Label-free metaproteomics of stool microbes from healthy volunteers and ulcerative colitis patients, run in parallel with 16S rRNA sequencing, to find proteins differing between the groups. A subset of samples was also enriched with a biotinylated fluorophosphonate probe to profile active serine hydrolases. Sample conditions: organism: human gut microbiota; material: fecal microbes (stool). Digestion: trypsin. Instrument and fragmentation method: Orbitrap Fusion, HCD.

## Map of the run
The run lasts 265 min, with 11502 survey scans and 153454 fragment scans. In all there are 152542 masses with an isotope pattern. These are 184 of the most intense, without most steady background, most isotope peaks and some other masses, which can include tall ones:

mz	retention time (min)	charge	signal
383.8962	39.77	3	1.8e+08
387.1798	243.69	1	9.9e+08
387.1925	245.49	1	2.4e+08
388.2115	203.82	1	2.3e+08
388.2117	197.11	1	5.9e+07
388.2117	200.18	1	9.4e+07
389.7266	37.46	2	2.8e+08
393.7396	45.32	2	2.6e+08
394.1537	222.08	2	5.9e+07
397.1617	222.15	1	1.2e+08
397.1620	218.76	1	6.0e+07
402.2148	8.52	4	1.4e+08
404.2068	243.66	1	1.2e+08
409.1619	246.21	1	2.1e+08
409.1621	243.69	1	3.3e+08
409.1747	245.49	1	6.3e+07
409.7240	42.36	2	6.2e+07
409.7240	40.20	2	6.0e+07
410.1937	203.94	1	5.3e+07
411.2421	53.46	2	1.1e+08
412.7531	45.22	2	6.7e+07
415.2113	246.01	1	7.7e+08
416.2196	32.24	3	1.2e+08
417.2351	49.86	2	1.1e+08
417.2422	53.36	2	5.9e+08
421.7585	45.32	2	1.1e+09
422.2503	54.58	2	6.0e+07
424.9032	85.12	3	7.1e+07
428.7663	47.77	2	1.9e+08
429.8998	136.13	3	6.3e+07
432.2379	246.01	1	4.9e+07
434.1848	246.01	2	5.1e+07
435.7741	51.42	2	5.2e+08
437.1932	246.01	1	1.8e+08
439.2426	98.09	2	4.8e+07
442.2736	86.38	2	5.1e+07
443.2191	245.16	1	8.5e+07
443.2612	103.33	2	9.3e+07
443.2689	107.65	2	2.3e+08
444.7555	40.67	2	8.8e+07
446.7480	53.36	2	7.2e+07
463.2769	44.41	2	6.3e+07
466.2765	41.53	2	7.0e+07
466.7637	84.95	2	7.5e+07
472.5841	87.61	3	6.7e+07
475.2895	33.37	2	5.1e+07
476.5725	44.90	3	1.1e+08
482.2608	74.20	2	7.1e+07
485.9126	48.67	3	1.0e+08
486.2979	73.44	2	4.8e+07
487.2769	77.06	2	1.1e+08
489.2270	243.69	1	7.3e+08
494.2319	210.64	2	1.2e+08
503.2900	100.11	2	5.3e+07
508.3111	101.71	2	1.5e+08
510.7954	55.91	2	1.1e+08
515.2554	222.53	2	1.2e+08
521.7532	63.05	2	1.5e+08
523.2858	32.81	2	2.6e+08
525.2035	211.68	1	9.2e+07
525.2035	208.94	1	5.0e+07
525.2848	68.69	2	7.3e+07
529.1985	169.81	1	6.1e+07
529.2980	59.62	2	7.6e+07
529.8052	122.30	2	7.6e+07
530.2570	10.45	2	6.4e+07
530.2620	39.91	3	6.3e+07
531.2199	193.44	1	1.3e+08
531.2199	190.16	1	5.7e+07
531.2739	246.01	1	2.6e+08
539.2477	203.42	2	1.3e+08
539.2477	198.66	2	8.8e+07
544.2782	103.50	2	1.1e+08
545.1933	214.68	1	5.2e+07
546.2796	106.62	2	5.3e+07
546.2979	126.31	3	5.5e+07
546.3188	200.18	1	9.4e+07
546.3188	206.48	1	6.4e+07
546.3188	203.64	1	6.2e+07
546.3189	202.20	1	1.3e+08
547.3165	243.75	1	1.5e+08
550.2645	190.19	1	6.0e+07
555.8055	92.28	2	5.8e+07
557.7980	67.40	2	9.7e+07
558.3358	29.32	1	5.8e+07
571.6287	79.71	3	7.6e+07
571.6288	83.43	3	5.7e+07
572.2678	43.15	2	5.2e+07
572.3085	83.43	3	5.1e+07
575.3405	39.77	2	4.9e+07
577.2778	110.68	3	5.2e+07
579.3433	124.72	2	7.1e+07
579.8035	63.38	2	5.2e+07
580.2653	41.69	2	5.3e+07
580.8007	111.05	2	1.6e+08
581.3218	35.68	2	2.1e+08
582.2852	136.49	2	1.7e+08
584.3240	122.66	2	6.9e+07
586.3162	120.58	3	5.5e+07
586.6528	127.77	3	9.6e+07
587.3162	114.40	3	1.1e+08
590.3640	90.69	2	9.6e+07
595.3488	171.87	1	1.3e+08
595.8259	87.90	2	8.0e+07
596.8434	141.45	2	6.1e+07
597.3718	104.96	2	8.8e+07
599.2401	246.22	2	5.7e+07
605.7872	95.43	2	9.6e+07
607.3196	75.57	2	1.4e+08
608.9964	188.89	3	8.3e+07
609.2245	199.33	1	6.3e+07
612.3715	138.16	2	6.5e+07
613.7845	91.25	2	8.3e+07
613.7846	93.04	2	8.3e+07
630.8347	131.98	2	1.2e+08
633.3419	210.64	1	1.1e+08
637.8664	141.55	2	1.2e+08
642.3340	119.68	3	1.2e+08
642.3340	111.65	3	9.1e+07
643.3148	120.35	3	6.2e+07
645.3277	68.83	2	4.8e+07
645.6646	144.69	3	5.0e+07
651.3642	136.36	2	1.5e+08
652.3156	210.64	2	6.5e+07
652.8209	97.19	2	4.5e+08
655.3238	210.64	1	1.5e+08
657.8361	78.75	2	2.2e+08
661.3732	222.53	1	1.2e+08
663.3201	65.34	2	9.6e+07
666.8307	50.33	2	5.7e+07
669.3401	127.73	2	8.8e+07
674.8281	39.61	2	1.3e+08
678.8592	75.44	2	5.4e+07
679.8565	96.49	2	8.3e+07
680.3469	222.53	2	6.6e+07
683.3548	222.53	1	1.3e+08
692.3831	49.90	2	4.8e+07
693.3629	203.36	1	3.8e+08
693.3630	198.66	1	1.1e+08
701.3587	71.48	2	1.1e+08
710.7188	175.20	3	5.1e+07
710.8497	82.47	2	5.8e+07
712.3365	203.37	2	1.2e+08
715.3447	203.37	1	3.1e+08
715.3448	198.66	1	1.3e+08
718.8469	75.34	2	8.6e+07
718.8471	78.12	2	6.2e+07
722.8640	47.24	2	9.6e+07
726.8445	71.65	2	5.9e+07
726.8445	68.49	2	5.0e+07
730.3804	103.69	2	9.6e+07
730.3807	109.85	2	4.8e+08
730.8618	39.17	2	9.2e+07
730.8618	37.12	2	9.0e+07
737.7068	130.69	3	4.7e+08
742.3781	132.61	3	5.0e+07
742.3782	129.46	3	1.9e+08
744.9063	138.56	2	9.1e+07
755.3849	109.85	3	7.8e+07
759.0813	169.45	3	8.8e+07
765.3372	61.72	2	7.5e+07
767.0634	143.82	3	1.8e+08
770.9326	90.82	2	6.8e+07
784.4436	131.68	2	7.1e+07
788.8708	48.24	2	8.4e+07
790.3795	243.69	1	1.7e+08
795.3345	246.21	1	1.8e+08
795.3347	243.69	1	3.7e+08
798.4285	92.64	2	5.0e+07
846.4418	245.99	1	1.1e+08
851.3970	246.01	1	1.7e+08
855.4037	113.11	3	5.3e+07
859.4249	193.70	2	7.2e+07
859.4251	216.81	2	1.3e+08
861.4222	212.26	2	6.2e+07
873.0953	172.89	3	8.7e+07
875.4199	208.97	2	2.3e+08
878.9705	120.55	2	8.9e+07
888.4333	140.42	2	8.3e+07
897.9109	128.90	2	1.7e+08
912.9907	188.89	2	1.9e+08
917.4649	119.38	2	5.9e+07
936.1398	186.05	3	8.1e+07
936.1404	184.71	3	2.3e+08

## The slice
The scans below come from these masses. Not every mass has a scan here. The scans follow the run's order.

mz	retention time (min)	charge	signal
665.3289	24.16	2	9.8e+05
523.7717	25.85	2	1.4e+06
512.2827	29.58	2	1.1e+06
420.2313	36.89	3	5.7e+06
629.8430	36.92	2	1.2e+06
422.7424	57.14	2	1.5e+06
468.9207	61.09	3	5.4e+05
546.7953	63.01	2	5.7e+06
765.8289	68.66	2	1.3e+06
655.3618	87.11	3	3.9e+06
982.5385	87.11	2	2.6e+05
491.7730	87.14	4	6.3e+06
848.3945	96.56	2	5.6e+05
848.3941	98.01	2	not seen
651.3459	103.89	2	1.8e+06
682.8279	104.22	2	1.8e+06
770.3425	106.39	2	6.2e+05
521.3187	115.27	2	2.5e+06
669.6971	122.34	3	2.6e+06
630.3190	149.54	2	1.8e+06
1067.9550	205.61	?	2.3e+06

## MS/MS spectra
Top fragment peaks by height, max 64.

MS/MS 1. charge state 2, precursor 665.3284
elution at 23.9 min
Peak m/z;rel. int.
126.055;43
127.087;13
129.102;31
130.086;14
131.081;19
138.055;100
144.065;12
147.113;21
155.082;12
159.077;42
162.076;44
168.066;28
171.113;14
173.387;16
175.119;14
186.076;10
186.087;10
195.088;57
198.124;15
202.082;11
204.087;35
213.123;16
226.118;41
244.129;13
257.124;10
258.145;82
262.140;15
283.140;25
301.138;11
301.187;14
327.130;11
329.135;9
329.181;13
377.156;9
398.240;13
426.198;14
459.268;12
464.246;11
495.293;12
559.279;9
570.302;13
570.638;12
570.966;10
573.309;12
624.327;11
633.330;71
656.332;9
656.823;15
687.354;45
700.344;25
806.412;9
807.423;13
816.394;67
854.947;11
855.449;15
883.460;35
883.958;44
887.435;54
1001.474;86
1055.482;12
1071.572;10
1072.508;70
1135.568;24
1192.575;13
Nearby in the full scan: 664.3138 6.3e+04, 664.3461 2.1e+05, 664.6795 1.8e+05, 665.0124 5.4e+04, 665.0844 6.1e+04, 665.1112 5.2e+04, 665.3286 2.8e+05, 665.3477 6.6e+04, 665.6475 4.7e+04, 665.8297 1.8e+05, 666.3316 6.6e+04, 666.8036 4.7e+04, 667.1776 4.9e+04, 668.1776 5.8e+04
Proposed sequence: KEANAYDFIMK [99%]
Assigned peaks: 1001.474 y8; 258.145 b2; 1072.508 y9; 816.394 y6; 887.435 y7; 129.102 y1-H2O; 147.113 y1; 426.198 b4-NH3; 301.187 a3; 130.086 y1-NH3; 329.181 b3; 1055.482 y9-NH3; 257.124 int. ANA

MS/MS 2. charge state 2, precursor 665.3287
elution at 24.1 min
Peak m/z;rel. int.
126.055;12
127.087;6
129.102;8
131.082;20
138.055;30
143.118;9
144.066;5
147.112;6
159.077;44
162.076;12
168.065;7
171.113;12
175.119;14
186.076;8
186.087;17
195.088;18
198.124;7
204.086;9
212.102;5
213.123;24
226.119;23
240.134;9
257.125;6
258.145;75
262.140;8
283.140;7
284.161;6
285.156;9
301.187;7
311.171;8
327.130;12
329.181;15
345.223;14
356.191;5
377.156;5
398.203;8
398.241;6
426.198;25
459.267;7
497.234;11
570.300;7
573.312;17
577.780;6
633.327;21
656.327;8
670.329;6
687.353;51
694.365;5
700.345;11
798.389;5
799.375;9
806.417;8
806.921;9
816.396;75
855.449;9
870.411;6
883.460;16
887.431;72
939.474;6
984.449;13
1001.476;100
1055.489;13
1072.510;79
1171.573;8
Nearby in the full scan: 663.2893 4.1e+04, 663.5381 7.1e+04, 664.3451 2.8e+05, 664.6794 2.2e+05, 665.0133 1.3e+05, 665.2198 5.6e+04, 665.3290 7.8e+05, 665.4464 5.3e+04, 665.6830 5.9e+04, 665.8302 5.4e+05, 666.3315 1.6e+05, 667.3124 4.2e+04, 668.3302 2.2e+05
Same precursor as scan 1 and at about the same time. Shared peaks include scan 1's b2, b3, y1, y6, y7, y8 and y9.
Proposed sequence: KEANAYDFIMK [98%]
Assigned peaks: 1001.476 y8; 1072.510 y9; 816.396 y6; 258.145 b2; 887.431 y7; 426.198 b4-NH3; 186.087 int. AN; 329.181 b3; 1055.489 y9-NH3; 984.449 y8-NH3; 497.234 b5-NH3; 799.375 y6-NH3; 240.134 b2-H2O; 656.327 p-H2O++; 311.171 b3-H2O; 129.102 y1-H2O; 301.187 a3; 870.411 y7-NH3; 147.112 y1; 257.125 int. ANA; 798.389 y6-H2O

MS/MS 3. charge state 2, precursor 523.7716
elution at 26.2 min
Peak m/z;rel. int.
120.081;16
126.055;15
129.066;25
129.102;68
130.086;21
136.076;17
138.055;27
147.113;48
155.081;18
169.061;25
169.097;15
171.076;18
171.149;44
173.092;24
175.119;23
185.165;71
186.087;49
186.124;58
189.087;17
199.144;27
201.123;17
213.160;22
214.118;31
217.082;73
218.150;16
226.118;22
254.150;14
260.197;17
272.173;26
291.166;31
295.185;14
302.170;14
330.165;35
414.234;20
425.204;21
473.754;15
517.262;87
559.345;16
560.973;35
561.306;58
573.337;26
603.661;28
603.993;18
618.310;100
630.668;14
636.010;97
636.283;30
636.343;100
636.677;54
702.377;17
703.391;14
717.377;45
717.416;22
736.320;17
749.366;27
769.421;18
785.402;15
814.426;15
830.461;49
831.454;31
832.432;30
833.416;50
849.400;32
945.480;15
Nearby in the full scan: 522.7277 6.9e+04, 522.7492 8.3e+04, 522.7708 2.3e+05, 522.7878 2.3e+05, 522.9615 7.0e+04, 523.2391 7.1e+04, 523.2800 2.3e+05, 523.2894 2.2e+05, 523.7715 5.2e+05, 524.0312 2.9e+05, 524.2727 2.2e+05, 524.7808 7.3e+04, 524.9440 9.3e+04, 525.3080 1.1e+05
Proposed sequence: TDLVTPEGSK [99%]
Assigned peaks: 618.310 y6; 517.262 y5; 217.082 b2; 129.102 y1-H2O; 830.461 y8; 147.113 y1; 717.377 y7; 330.165 b3; 291.166 y3; 130.086 y1-NH3; 189.087 a2; 945.480 y9; 302.170 a3

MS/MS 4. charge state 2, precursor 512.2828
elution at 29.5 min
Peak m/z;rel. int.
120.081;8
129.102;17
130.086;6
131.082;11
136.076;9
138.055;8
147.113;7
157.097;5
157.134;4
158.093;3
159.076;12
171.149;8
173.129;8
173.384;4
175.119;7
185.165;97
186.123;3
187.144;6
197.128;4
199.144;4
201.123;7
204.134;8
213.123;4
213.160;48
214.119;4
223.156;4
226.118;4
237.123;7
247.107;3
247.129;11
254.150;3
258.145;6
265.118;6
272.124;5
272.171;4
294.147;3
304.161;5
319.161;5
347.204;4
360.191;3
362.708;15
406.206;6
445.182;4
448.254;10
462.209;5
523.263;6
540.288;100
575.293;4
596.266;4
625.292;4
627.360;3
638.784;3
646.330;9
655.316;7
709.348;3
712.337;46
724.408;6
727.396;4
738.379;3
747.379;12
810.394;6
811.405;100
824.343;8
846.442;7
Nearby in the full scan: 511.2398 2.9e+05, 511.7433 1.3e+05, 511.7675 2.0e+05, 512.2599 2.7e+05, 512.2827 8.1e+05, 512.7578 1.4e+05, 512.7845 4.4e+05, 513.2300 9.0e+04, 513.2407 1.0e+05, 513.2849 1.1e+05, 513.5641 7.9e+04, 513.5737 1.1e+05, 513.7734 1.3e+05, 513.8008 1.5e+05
Proposed sequence: VIVGDPNGPR [99%]
Assigned peaks: 540.288 y5; 811.405 y8; 185.165 a2; 213.160 b2; 712.337 y7; 129.102 int. VG-CO; 175.119 y1; 655.316 y6; 406.206 y8++; 523.263 y5-NH3; 272.124 int. VGD; 157.097 int. VG; 272.171 y2; 158.093 y1-NH3

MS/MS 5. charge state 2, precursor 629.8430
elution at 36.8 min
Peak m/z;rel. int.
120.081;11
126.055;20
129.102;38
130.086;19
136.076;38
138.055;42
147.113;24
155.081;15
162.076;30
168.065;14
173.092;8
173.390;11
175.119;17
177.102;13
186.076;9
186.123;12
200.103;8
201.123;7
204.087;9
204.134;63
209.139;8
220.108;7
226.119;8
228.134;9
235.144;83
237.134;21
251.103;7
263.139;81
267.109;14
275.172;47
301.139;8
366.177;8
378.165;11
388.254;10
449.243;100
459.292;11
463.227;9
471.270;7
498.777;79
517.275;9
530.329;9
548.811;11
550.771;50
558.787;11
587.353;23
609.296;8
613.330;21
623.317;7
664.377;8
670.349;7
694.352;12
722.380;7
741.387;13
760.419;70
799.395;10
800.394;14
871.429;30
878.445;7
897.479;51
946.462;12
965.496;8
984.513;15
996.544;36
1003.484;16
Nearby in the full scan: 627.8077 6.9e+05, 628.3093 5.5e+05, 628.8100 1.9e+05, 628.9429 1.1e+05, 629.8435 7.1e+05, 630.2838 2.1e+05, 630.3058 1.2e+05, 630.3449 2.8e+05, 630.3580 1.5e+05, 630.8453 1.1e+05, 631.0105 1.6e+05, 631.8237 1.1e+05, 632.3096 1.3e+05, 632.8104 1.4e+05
Proposed sequence: YVVHETAALAGK [99%]
Assigned peaks: 449.243 y9++; 235.144 a2; 263.139 b2; 498.777 y10++; 760.419 y8; 204.134 y2; 897.479 y9; 275.172 y3; 129.102 y1-H2O; 136.076 immonium Y; 996.544 y10; 871.429 b8; 147.113 y1; 237.134 int. VH; 130.086 y1-NH3; 984.513 b9; 155.081 int. TA-H2O; 267.109 int. HE; 800.394 b7; 186.123 y2-H2O; 459.292 y5; 388.254 y4; 530.329 y6; 209.139 int. VH-CO; 366.177 int. VHE; 173.092 int. TA

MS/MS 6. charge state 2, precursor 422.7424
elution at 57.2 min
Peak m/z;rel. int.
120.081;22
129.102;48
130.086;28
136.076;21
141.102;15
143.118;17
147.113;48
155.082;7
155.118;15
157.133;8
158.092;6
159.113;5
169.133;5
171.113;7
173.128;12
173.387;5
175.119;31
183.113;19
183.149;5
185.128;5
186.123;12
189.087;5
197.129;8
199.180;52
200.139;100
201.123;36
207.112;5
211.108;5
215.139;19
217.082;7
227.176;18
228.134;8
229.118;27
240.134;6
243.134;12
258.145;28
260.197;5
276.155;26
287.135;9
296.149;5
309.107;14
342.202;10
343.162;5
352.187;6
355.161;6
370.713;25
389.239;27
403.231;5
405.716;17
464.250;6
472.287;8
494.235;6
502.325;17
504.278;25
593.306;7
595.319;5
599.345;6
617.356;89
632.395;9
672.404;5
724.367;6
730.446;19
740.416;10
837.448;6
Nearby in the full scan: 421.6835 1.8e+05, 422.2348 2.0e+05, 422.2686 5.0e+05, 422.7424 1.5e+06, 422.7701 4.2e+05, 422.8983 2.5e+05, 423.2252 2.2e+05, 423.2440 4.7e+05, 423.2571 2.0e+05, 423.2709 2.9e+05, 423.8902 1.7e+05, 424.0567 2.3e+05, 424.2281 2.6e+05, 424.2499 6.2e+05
Proposed sequence: NLDLLEK [85%]
Assigned peaks: 200.139 a2; 617.356 y5; 147.113 y1; 129.102 y1-H2O; 258.145 y2-H2O; 130.086 y1-NH3; 389.239 y3; 276.155 y2; 502.325 y4; 342.202 int. LDL; 228.134 b2; 599.345 y5-H2O; 343.162 b3; 211.108 b2-NH3

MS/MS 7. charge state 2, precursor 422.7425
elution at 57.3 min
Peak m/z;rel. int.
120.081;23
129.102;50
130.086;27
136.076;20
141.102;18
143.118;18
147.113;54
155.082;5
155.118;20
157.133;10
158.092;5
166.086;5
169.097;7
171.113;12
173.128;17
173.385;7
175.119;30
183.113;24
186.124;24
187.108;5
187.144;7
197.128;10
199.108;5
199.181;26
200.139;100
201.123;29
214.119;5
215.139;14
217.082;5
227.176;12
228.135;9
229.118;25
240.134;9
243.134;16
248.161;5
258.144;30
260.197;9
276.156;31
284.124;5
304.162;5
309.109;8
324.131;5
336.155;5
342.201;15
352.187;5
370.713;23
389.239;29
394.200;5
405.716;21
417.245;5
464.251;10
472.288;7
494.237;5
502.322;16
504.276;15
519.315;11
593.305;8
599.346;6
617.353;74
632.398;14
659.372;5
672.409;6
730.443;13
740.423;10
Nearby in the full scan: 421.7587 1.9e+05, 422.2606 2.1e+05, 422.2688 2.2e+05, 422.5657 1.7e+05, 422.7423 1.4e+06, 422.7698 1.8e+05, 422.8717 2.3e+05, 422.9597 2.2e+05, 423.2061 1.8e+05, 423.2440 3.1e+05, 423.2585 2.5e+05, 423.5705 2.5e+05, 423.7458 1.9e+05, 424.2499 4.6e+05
The same precursor as scan 6 and at about the same time. Shared peaks include that scan's b2, y1, y2, y3, y4 and y5.
Proposed sequence: NLDLLEK [70%] or NLLDLEK [15%]
Assigned peaks (best match): 200.139 a2; 617.353 y5; 147.113 y1; 129.102 y1-H2O; 276.156 y2; 258.144 y2-H2O; 389.239 y3; 130.086 y1-NH3; 502.322 y4; 342.201 int. LDL; 228.135 b2; 599.346 y5-H2O

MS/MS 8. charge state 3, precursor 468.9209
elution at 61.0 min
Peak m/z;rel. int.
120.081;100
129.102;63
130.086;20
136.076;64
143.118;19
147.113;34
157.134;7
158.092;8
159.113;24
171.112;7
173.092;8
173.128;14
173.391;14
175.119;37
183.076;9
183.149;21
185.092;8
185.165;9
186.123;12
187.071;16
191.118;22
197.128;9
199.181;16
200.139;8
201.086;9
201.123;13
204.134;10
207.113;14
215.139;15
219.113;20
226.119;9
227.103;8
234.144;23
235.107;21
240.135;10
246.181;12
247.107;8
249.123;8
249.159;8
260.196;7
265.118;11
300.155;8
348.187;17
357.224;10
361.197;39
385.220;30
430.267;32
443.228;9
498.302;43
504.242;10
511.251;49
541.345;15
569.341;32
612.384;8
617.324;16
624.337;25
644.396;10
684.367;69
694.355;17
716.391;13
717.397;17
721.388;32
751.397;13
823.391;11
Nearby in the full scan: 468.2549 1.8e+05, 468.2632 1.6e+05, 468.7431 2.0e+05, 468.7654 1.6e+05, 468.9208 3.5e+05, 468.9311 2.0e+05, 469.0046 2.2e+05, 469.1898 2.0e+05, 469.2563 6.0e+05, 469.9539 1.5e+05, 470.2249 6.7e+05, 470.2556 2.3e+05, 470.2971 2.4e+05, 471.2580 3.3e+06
Proposed sequence: REVLADPLYNSK [99%]
Assigned peaks: 684.367 b6; 136.076 immonium Y; 129.102 y1-H2O; 511.251 y4; 498.302 b4; 361.197 y6++; 147.113 y1; 721.388 y6; 569.341 b5; 385.220 b3; 624.337 y5; 234.144 y2; 130.086 y1-NH3; 348.187 y3; 541.345 a5; 357.224 a3; 300.155 int. LAD

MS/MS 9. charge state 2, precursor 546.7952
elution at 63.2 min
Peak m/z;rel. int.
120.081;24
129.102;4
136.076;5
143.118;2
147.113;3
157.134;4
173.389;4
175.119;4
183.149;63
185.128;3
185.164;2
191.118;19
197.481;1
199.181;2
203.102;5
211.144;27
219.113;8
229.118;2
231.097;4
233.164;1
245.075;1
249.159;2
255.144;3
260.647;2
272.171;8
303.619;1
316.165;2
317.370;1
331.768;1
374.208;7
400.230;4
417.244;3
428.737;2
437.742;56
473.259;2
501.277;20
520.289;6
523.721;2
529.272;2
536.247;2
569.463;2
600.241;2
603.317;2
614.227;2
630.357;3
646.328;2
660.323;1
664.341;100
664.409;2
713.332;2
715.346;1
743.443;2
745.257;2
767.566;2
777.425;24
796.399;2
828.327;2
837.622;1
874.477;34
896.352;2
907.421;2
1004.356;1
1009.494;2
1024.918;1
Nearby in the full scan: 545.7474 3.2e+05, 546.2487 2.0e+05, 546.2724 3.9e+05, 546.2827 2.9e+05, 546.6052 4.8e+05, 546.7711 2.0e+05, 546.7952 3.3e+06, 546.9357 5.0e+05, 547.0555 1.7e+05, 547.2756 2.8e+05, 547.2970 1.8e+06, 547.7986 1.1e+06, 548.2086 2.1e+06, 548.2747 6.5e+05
Proposed sequence: FAPIYTQPR [99%]
Assigned peaks: 664.341 y5; 183.149 int. PI-CO; 437.742 y7++; 874.477 y7; 211.144 int. PI; 777.425 y6; 120.081 immonium F; 501.277 y4; 191.118 a2; 219.113 b2; 272.171 y2; 374.208 int. PIY; 136.076 immonium Y; 175.119 y1; 400.230 y3; 255.144 y2-NH3; 646.328 y5-H2O; 316.165 b3; 428.737 y7-H2O++; 473.259 y8++; 603.317 int. PIYTQ

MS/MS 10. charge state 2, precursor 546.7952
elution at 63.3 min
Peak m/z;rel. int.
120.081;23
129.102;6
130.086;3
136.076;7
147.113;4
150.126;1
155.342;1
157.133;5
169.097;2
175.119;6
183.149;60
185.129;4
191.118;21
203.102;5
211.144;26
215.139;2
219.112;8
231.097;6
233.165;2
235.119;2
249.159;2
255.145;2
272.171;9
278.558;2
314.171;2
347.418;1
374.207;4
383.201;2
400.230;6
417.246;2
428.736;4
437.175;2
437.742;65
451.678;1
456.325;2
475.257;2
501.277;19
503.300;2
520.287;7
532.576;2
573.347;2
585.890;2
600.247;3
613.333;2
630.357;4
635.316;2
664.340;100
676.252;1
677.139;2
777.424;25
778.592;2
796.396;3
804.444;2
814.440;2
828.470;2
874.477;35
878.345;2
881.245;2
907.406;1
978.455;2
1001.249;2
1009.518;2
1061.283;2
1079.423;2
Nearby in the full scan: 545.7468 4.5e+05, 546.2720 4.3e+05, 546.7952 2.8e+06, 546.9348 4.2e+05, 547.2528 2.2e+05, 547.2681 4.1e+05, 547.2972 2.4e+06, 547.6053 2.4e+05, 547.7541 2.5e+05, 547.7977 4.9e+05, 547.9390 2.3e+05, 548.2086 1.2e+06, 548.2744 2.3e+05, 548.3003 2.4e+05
Same precursor as scan 9 and at about the same time. The peaks in common include that scan's y1, y2, y3, y4, y5, y6, y7 and y7++.
Proposed sequence: FAPIYTQPR [99%]
Assigned peaks: 664.340 y5; 437.742 y7++; 183.149 int. PI-CO; 874.477 y7; 211.144 int. PI; 777.424 y6; 120.081 immonium F; 191.118 a2; 501.277 y4; 272.171 y2; 219.112 b2; 136.076 immonium Y; 175.119 y1; 400.230 y3; 428.736 y7-H2O++; 374.207 int. PIY; 255.145 y2-NH3; 475.257 int. PIYT; 383.201 y3-NH3; 169.097 int. AP

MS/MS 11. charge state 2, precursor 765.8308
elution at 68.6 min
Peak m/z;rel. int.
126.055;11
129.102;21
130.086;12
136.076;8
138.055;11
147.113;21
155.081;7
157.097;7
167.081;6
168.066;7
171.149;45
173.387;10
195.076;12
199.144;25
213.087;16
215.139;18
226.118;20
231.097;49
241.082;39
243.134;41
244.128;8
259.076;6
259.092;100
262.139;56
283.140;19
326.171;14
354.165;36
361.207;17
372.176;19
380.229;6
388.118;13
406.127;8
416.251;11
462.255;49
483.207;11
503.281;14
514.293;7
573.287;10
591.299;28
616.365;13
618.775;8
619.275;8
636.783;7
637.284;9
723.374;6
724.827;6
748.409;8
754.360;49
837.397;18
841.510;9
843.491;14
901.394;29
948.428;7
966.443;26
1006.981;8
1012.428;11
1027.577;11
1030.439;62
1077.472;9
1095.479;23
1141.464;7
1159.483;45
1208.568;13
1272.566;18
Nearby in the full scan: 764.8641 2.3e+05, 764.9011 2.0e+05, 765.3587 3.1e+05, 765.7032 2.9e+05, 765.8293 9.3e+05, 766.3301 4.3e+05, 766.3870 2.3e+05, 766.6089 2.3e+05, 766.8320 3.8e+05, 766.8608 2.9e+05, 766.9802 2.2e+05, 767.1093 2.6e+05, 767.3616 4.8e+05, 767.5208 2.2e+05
Proposed sequence: no peptide assigned

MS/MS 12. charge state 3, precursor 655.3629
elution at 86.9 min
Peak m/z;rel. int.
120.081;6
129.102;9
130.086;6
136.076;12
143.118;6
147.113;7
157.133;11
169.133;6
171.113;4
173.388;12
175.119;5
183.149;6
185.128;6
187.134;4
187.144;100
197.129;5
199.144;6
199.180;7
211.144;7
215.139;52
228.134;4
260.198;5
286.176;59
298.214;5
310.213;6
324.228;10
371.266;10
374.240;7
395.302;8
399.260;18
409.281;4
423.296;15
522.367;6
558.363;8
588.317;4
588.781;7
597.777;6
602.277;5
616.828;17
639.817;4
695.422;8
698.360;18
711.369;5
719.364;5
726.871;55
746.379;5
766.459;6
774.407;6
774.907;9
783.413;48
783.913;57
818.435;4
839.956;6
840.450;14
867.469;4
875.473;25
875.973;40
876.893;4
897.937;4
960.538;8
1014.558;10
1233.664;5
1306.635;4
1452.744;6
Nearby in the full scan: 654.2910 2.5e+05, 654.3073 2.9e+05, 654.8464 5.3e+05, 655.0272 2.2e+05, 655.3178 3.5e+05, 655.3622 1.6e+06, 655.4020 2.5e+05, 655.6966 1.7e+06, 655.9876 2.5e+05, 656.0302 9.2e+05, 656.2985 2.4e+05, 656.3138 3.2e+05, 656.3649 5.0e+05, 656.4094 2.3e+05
Proposed sequence: TIAIIGYGSQGHAHALNLK [99%]
Assigned peaks: 187.144 a2; 286.176 b3; 783.913 y15++ isotope; 726.871 y14++; 215.139 b2; 783.413 y15++; 875.973 y17++ isotope; 875.473 y17++; 698.360 y13++; 399.260 b4; 616.828 y12++; 136.076 immonium Y; 157.133 int. IA-CO; 371.266 a4; 774.907 y15-NH3++; 129.102 y1-H2O; 960.538 y9; 695.422 y6; 558.363 y5; 147.113 y1; 374.240 y3; 143.118 int. IG-CO; 839.956 y16++; 130.086 y1-NH3; 766.459 y7; 774.407 y15-H2O++; 185.128 int. IA; 1452.744 y14; 298.214 int. IAI; 260.198 y2; 197.129 b2-H2O; 588.317 y11++; 171.113 int. IG; 228.134 int. LN

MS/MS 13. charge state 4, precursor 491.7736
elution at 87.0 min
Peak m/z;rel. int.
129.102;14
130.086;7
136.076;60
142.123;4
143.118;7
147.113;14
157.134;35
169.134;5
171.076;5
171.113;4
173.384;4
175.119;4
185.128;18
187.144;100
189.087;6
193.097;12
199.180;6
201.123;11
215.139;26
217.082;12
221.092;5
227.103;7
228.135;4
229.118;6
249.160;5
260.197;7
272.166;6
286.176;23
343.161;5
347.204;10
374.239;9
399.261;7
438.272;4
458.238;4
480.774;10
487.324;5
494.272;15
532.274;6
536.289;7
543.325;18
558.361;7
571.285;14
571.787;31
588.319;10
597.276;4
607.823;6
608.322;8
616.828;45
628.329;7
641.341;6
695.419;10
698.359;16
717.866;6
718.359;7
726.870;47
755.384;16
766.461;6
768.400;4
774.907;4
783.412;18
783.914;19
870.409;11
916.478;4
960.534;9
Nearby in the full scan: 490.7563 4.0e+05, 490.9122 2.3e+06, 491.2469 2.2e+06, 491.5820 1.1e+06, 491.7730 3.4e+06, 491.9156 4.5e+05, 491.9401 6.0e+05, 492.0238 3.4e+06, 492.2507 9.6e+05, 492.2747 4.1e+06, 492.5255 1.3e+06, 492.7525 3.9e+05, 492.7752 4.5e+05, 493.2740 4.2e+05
Same neutral mass as scan 12, in a different charge state and at about the same time. Recurring here: that scan's y6, y7, y9, y11++, y12++, y13++, y14++ and y15++.
Proposed sequence: TIAIIGYGSQGHAHALNLK [99%]
Assigned peaks: 187.144 a2; 136.076 immonium Y; 726.870 y14++; 616.828 y12++; 157.134 int. IA-CO; 215.139 b2; 286.176 b3; 783.914 y15++ isotope; 185.128 int. IA; 783.412 y15++; 698.359 y13++; 129.102 y1-H2O; 147.113 y1; 193.097 int. GY-CO; 588.319 y11++; 480.774 y9++; 695.419 y6; 960.534 y9; 374.239 y3; 608.322 y12-H2O++ isotope; 260.197 y2; 718.359 y14-NH3++; 558.361 y5; 536.289 y10-NH3++; 143.118 int. IG-CO; 399.261 b4; 130.086 y1-NH3; 766.461 y7; 717.866 y14-H2O++; 607.823 y12-H2O++; 487.324 y4; 221.092 int. GY; 171.113 int. IG; 228.135 int. LN

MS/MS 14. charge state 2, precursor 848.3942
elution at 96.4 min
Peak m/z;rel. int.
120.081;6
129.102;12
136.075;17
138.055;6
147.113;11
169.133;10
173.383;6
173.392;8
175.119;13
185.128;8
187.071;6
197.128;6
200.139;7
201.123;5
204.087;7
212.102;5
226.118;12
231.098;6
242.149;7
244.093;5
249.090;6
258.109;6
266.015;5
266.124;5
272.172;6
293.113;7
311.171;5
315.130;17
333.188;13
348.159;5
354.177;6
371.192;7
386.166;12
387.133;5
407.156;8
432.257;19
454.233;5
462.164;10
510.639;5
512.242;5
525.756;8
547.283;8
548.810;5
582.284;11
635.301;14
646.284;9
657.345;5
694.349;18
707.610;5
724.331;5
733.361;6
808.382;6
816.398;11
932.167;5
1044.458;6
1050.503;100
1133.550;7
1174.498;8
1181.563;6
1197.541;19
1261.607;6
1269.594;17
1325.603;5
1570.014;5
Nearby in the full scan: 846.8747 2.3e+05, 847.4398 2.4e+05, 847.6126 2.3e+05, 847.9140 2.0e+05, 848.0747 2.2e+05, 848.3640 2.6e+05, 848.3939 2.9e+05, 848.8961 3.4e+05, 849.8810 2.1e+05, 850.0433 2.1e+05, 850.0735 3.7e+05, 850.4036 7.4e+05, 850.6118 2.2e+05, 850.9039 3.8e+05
Proposed sequence: IAGEQM[Oxidation]PC[Carbamidomethyl]VFDVSAR [99%]
Assigned peaks: 1050.503 y9; 1197.541 y10; 432.257 y4; 694.349 y6; 315.130 int. GEQ; 333.188 y3; 175.119 y1; 386.166 int. AGEQ; 816.398 p-CH4SO++; 582.284 b6-CH4SO; 462.164 int. GEQM[Oxidation]; 646.284 b6; 547.283 y5; 525.756 y9++; 185.128 b2; 242.149 b3; 371.192 b4; 120.081 immonium F; 258.109 int. AGE; 1325.603 y11

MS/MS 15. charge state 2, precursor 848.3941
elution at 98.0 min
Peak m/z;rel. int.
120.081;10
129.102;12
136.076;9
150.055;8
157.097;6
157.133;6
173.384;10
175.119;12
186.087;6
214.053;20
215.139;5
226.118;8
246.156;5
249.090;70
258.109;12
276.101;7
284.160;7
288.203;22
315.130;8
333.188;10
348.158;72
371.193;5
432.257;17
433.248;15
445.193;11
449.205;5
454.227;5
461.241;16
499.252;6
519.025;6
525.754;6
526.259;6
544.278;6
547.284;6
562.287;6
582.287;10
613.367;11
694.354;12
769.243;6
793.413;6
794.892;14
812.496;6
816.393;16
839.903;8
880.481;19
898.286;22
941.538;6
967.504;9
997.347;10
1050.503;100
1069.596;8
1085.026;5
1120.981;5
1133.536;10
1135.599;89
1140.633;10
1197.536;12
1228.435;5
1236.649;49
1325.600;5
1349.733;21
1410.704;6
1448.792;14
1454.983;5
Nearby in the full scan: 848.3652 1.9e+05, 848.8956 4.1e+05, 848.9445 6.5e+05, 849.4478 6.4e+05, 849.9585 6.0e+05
Same precursor as scan 14, but 2 min later. The peaks in common include that scan's y3, y4, y5, y6, y9, y9++, y10 and y11.
Proposed sequence: IAGEQM[Oxidation]PC[Carbamidomethyl]VFDVSAR [99%]
Assigned peaks: 1050.503 y9; 432.257 y4; 816.393 p-CH4SO++; 461.241 int. VFDV; 694.354 y6; 1197.536 y10; 175.119 y1; 258.109 int. AGE; 120.081 immonium F; 333.188 y3; 1133.536 y10-CH4SO; 582.287 b6-CH4SO; 315.130 int. GEQ; 499.252 b5; 526.259 y9++ isotope; 547.284 y5; 525.754 y9++; 157.133 a2; 246.156 y2; 1325.600 y11; 371.193 b4; 449.205 int. FDVS

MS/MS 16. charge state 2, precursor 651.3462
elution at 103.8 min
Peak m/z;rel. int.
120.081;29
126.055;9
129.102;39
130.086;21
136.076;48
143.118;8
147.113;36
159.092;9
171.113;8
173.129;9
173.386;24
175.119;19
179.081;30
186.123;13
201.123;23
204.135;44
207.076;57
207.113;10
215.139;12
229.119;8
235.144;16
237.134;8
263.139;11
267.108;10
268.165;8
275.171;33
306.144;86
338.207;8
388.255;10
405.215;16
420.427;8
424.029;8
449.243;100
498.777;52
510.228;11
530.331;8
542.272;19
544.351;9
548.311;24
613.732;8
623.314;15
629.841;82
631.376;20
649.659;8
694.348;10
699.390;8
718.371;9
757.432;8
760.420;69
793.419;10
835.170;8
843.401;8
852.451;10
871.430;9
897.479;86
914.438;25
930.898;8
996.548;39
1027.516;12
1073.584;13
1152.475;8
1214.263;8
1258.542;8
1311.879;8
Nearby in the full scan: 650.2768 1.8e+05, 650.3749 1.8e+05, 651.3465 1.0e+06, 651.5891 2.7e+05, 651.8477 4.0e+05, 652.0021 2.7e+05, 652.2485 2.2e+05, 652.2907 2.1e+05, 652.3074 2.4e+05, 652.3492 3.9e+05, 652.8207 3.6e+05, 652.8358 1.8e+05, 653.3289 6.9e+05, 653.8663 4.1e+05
Relative to scan 5, the neutral mass is about 43.01 Da heavier. Shared peaks include scan 5's y3, y4, y6, y8, y9, y9++, y10 and y10++. Moved by the same mass: scan 5's b2 to 306.144, b7 to 843.401, b8 to 914.438, b9 to 1027.516.
Proposed sequence: [Carbamyl]-YVVHETAALAGK [90%]
Assigned peaks: 449.243 y9++; 306.144 b2; 897.479 y9; 760.420 y8; 207.076 b1; 498.777 y10++; 136.076 immonium Y; 204.135 y2; 996.548 y10; 129.102 y1-H2O; 147.113 y1; 275.171 y3; 179.081 a1; 914.438 b8; 548.311 y11++; 130.086 y1-NH3; 631.376 y7; 542.272 b4; 405.215 b3; 186.123 y2-H2O; 1027.516 b9; 388.255 y4; 267.108 int. HE; 843.401 b7; 530.331 y6; 237.134 int. VH

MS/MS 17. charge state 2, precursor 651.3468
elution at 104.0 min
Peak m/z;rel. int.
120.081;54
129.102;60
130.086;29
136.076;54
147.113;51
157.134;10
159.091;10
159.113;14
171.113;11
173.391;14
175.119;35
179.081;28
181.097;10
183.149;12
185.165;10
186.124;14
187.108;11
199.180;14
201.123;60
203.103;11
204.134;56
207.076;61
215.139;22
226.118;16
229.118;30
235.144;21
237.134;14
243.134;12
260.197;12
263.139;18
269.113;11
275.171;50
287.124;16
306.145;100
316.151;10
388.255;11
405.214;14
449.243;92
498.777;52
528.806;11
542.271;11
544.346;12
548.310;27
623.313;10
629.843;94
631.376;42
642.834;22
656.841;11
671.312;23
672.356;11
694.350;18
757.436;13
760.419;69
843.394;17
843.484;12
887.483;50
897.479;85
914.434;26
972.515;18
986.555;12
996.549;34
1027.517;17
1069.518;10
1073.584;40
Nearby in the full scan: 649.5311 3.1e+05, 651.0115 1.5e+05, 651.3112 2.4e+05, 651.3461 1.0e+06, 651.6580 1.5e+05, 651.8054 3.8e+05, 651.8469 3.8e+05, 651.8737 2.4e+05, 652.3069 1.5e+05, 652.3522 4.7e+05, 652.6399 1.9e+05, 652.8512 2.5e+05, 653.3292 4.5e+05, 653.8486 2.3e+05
Same precursor as scan 16 and at about the same time. The peaks in common include that scan's y4, y7, y8, y9, y9++, y10, y10++ and y11++.
Proposed sequence: [Carbamyl]-YVVHETAALAGK [90%]
Assigned peaks: 306.145 b2; 449.243 y9++; 897.479 y9; 760.419 y8; 207.076 b1; 129.102 y1-H2O; 204.134 y2; 136.076 immonium Y; 498.777 y10++; 147.113 y1; 275.171 y3; 631.376 y7; 996.549 y10; 130.086 y1-NH3; 179.081 a1; 548.310 y11++; 914.434 b8; 671.312 b5; 642.834 p-NH3++; 1027.517 b9; 843.394 b7; 186.124 y2-H2O; 405.214 b3; 237.134 int. VH; 542.271 b4; 187.108 y2-NH3; 388.255 y4

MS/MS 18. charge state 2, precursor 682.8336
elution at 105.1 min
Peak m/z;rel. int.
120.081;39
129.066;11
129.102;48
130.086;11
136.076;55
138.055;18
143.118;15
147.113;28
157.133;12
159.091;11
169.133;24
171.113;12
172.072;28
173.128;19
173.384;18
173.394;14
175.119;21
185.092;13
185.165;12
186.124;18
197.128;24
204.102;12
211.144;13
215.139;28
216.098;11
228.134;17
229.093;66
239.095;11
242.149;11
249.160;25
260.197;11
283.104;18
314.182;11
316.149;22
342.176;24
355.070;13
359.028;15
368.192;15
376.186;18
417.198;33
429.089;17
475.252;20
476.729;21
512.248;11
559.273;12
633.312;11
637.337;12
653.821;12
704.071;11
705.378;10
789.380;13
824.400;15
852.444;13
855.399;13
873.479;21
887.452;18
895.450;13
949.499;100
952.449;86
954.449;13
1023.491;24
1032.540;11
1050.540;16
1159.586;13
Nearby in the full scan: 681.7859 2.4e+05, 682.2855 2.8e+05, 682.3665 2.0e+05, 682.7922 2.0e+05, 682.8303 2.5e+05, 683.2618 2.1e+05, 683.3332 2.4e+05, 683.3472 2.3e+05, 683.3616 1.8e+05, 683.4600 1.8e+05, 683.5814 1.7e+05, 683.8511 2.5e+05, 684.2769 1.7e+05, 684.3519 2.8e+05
Proposed sequence: NGGIAPGGFNFDAK [45%] or NGGLAPGGFNFDAK [45%]
Assigned peaks (best match): 952.449 y9; 229.093 b3; 129.102 y1-H2O; 120.081 immonium F; 147.113 y1; 172.072 b2; 1023.491 y10; 342.176 b4; 316.149 y3-NH3; 476.729 y9++; 228.134 int. GGI; 855.399 y8; 242.149 int. GIA; 314.182 a4; 130.086 y1-NH3; 512.248 y10++

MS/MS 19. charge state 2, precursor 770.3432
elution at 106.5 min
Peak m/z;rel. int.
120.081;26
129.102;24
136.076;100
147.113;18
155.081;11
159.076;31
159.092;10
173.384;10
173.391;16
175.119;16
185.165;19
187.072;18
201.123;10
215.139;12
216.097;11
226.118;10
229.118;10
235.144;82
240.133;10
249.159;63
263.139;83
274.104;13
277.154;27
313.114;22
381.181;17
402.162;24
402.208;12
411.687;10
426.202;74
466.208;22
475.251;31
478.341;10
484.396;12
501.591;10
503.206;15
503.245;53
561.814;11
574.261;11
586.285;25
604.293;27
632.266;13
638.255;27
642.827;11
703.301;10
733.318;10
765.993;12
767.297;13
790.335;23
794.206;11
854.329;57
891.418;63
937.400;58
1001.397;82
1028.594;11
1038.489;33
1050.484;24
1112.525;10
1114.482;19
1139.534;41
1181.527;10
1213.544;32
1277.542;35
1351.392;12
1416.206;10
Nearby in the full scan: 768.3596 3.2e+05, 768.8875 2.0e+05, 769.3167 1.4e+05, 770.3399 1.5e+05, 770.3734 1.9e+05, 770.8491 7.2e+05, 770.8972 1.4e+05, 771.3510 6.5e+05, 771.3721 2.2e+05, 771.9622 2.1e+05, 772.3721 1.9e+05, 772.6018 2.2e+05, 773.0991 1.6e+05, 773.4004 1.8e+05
Proposed sequence: YVYLFSEGN[Deamidated]GSM[Oxidation]R [98%]
Assigned peaks: 136.076 immonium Y; 263.139 b2; 235.144 a2; 1001.397 y9; 426.202 b3; 937.400 y9-CH4SO; 854.329 y8; 1277.542 y11; 1213.544 y11-CH4SO; 638.255 y6; 120.081 immonium F; 1050.484 y10-CH4SO; 790.335 y8-CH4SO; 466.208 y4; 1114.482 y10; 175.119 y1; 767.297 y7; 274.104 int. SEG; 402.208 y4-CH4SO; 574.261 y6-CH4SO; 703.301 y7-CH4SO

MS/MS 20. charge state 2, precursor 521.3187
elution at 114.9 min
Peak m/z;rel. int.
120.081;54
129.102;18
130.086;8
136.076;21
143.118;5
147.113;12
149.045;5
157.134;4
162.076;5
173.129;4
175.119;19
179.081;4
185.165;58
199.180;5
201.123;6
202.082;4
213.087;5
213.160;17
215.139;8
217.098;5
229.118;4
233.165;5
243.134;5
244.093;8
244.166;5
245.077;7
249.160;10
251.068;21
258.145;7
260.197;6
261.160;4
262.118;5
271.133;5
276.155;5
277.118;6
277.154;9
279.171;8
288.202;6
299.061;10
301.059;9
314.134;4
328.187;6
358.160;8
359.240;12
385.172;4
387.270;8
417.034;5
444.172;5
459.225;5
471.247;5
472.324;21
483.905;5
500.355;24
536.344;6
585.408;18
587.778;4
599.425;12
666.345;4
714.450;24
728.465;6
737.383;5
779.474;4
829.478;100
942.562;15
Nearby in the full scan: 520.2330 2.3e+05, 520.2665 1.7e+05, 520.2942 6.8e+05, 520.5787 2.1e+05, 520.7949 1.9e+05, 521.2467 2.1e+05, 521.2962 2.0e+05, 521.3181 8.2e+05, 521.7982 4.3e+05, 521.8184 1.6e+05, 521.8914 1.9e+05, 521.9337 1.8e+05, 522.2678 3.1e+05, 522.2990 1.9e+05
Proposed sequence: VIDNQVILK [98%]
Assigned peaks: 829.478 y7; 185.165 a2; 714.450 y6; 129.102 y1-H2O; 213.160 b2; 942.562 y8; 147.113 y1; 130.086 y1-NH3; 260.197 y2; 328.187 b3

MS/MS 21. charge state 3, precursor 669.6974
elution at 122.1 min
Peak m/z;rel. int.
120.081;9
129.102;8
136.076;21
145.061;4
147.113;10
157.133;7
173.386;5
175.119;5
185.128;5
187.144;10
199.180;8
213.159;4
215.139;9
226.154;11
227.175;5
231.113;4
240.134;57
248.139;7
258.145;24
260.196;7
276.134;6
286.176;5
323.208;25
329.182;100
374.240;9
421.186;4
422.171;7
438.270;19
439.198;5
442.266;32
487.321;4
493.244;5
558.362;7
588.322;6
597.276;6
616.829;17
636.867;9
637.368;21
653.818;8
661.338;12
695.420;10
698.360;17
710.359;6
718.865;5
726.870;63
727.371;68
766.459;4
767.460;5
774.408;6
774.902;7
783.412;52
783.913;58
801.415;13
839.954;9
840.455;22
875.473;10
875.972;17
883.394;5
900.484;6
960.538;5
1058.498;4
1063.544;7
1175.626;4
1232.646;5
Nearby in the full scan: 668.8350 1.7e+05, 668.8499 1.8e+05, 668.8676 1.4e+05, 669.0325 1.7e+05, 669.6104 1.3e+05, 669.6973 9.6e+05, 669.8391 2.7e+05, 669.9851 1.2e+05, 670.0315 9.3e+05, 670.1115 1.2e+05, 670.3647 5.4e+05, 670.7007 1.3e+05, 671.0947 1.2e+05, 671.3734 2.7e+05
Relative to scan 12, this peptide measures about 43.00 Da heavier. The peaks in common include that scan's y9, y11++, y12++, y13++, y14++, y15++, y16++ and y17++. Moved by the same mass: scan 12's b2 to 258.145, b3 to 329.182, b4 to 442.266.
Proposed sequence: [Carbamyl]-TIAIIGYGSQGHAHALNLK [90%]
Assigned peaks: 329.182 b3; 727.371 y14++ isotope; 726.870 y14++; 783.913 y15++ isotope; 240.134 b2-H2O; 783.412 y15++; 442.266 b4; 258.145 b2; 136.076 immonium Y; 875.972 y17++ isotope; 616.829 y12++; 698.360 y13++; 147.113 y1; 695.420 y6; 875.473 y17++; 839.954 y16++; 374.240 y3; 199.180 int. II-CO; 129.102 y1-H2O; 260.196 y2; 558.362 y5; 774.902 y15-NH3++; 157.133 int. IA-CO; 774.408 y15-H2O++; 588.322 y11++; 960.538 y9; 227.175 int. II; 1232.646 y12; 185.128 int. IA; 487.321 y4; 766.459 y7; 1175.626 y11; 145.061 b1

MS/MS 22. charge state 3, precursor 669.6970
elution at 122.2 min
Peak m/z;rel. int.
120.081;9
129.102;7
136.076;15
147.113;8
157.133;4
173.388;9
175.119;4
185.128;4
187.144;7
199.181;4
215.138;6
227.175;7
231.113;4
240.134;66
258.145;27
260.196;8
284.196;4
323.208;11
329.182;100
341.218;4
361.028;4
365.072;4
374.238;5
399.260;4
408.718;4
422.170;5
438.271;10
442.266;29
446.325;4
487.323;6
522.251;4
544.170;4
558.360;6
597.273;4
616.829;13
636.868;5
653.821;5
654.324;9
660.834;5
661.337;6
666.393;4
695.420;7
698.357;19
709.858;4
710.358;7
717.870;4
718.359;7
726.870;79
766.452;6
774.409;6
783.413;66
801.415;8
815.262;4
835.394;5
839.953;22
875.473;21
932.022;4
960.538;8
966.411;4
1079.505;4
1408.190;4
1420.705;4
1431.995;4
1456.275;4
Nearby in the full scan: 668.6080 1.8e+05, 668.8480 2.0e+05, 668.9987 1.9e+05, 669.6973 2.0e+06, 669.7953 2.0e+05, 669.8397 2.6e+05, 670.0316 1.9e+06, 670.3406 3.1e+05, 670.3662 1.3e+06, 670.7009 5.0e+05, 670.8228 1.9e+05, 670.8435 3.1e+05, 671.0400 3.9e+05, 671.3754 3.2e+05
The same precursor as scan 21 and at about the same time. Shared peaks include scan 21's y7, y9, y12++, y13++, y14++, y15++, y16++ and y17++.
Proposed sequence: [Carbamyl]-TIAIIGYGSQGHAHALNLK [90%]
Assigned peaks: 329.182 b3; 726.870 y14++; 783.413 y15++; 240.134 b2-H2O; 442.266 b4; 258.145 b2; 839.953 y16++; 875.473 y17++; 698.357 y13++; 136.076 immonium Y; 616.829 y12++; 960.538 y9; 147.113 y1; 260.196 y2; 227.175 int. II; 718.359 y14-NH3++; 129.102 y1-H2O; 695.420 y6; 487.323 y4; 558.360 y5; 766.452 y7; 774.409 y15-H2O++; 374.238 y3; 199.181 int. II-CO; 185.128 int. IA; 932.022 y18++; 157.133 int. IA-CO; 284.196 int. IIG; 341.218 int. LNL; 717.870 y14-H2O++

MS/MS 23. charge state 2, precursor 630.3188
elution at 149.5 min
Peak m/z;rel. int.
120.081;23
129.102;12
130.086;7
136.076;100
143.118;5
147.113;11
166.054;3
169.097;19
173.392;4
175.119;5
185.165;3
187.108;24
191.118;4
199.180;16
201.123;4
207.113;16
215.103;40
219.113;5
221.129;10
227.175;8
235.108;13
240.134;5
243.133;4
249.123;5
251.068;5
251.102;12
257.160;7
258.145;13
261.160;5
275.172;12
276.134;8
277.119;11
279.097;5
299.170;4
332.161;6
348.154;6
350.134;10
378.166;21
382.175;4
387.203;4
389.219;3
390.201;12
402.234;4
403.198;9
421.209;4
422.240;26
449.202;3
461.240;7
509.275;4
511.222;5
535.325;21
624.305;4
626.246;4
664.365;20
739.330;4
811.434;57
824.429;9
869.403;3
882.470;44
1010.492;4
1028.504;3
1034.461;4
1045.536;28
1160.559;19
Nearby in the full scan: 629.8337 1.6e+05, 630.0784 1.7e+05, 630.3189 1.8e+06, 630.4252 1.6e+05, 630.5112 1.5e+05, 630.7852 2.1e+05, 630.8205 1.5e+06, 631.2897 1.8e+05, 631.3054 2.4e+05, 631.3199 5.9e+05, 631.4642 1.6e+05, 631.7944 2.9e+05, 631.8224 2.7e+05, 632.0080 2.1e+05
Proposed sequence: VDYAFELFQK [99%]
Assigned peaks: 136.076 immonium Y; 811.434 y6; 882.470 y7; 215.103 b2; 1045.536 y8; 422.240 y3; 187.108 a2; 120.081 immonium F; 535.325 y4; 378.166 b3; 664.365 y5; 1160.559 y9; 207.113 int. YA-CO; 258.145 y2-NH3; 235.108 int. YA; 275.172 y2; 251.102 int. DY-CO; 129.102 y1-H2O; 390.201 int. FEL; 147.113 y1; 277.119 int. FE; 350.134 int. DYA; 276.134 int. FQ; 461.240 int. AFEL; 257.160 y2-H2O; 130.086 y1-NH3; 348.154 int. AFE; 249.123 int. FE-CO; 279.097 int. DY; 219.113 int. AF; 511.222 int. YAFE; 261.160 int. LF; 191.118 int. AF-CO; 243.133 int. EL; 382.175 int. YAF; 421.209 a4; 389.219 int. LFQ; 1028.504 y8-NH3; 449.202 b4

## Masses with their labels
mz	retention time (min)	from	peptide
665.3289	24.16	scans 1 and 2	KEANAYDFIMK
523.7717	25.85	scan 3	TDLVTPEGSK
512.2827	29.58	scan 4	VIVGDPNGPR
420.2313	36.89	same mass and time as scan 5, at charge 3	YVVHETAALAGK
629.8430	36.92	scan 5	YVVHETAALAGK
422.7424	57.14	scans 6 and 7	NLDLLEK
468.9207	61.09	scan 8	REVLADPLYNSK
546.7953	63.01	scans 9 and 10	FAPIYTQPR
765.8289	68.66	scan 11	no label
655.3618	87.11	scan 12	TIAIIGYGSQGHAHALNLK
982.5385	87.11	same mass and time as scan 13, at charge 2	TIAIIGYGSQGHAHALNLK
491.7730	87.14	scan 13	TIAIIGYGSQGHAHALNLK
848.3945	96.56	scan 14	IAGEQM[Oxidation]PC[Carbamidomethyl]VFDVSAR
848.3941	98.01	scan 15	IAGEQM[Oxidation]PC[Carbamidomethyl]VFDVSAR
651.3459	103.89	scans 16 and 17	[Carbamyl]-YVVHETAALAGK
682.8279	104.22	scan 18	NGGIAPGGFNFDAK (I or L uncertain)
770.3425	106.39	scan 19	YVYLFSEGN[Deamidated]GSM[Oxidation]R
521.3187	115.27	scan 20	VIDNQVILK
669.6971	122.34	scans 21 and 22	[Carbamyl]-TIAIIGYGSQGHAHALNLK
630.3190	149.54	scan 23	VDYAFELFQK
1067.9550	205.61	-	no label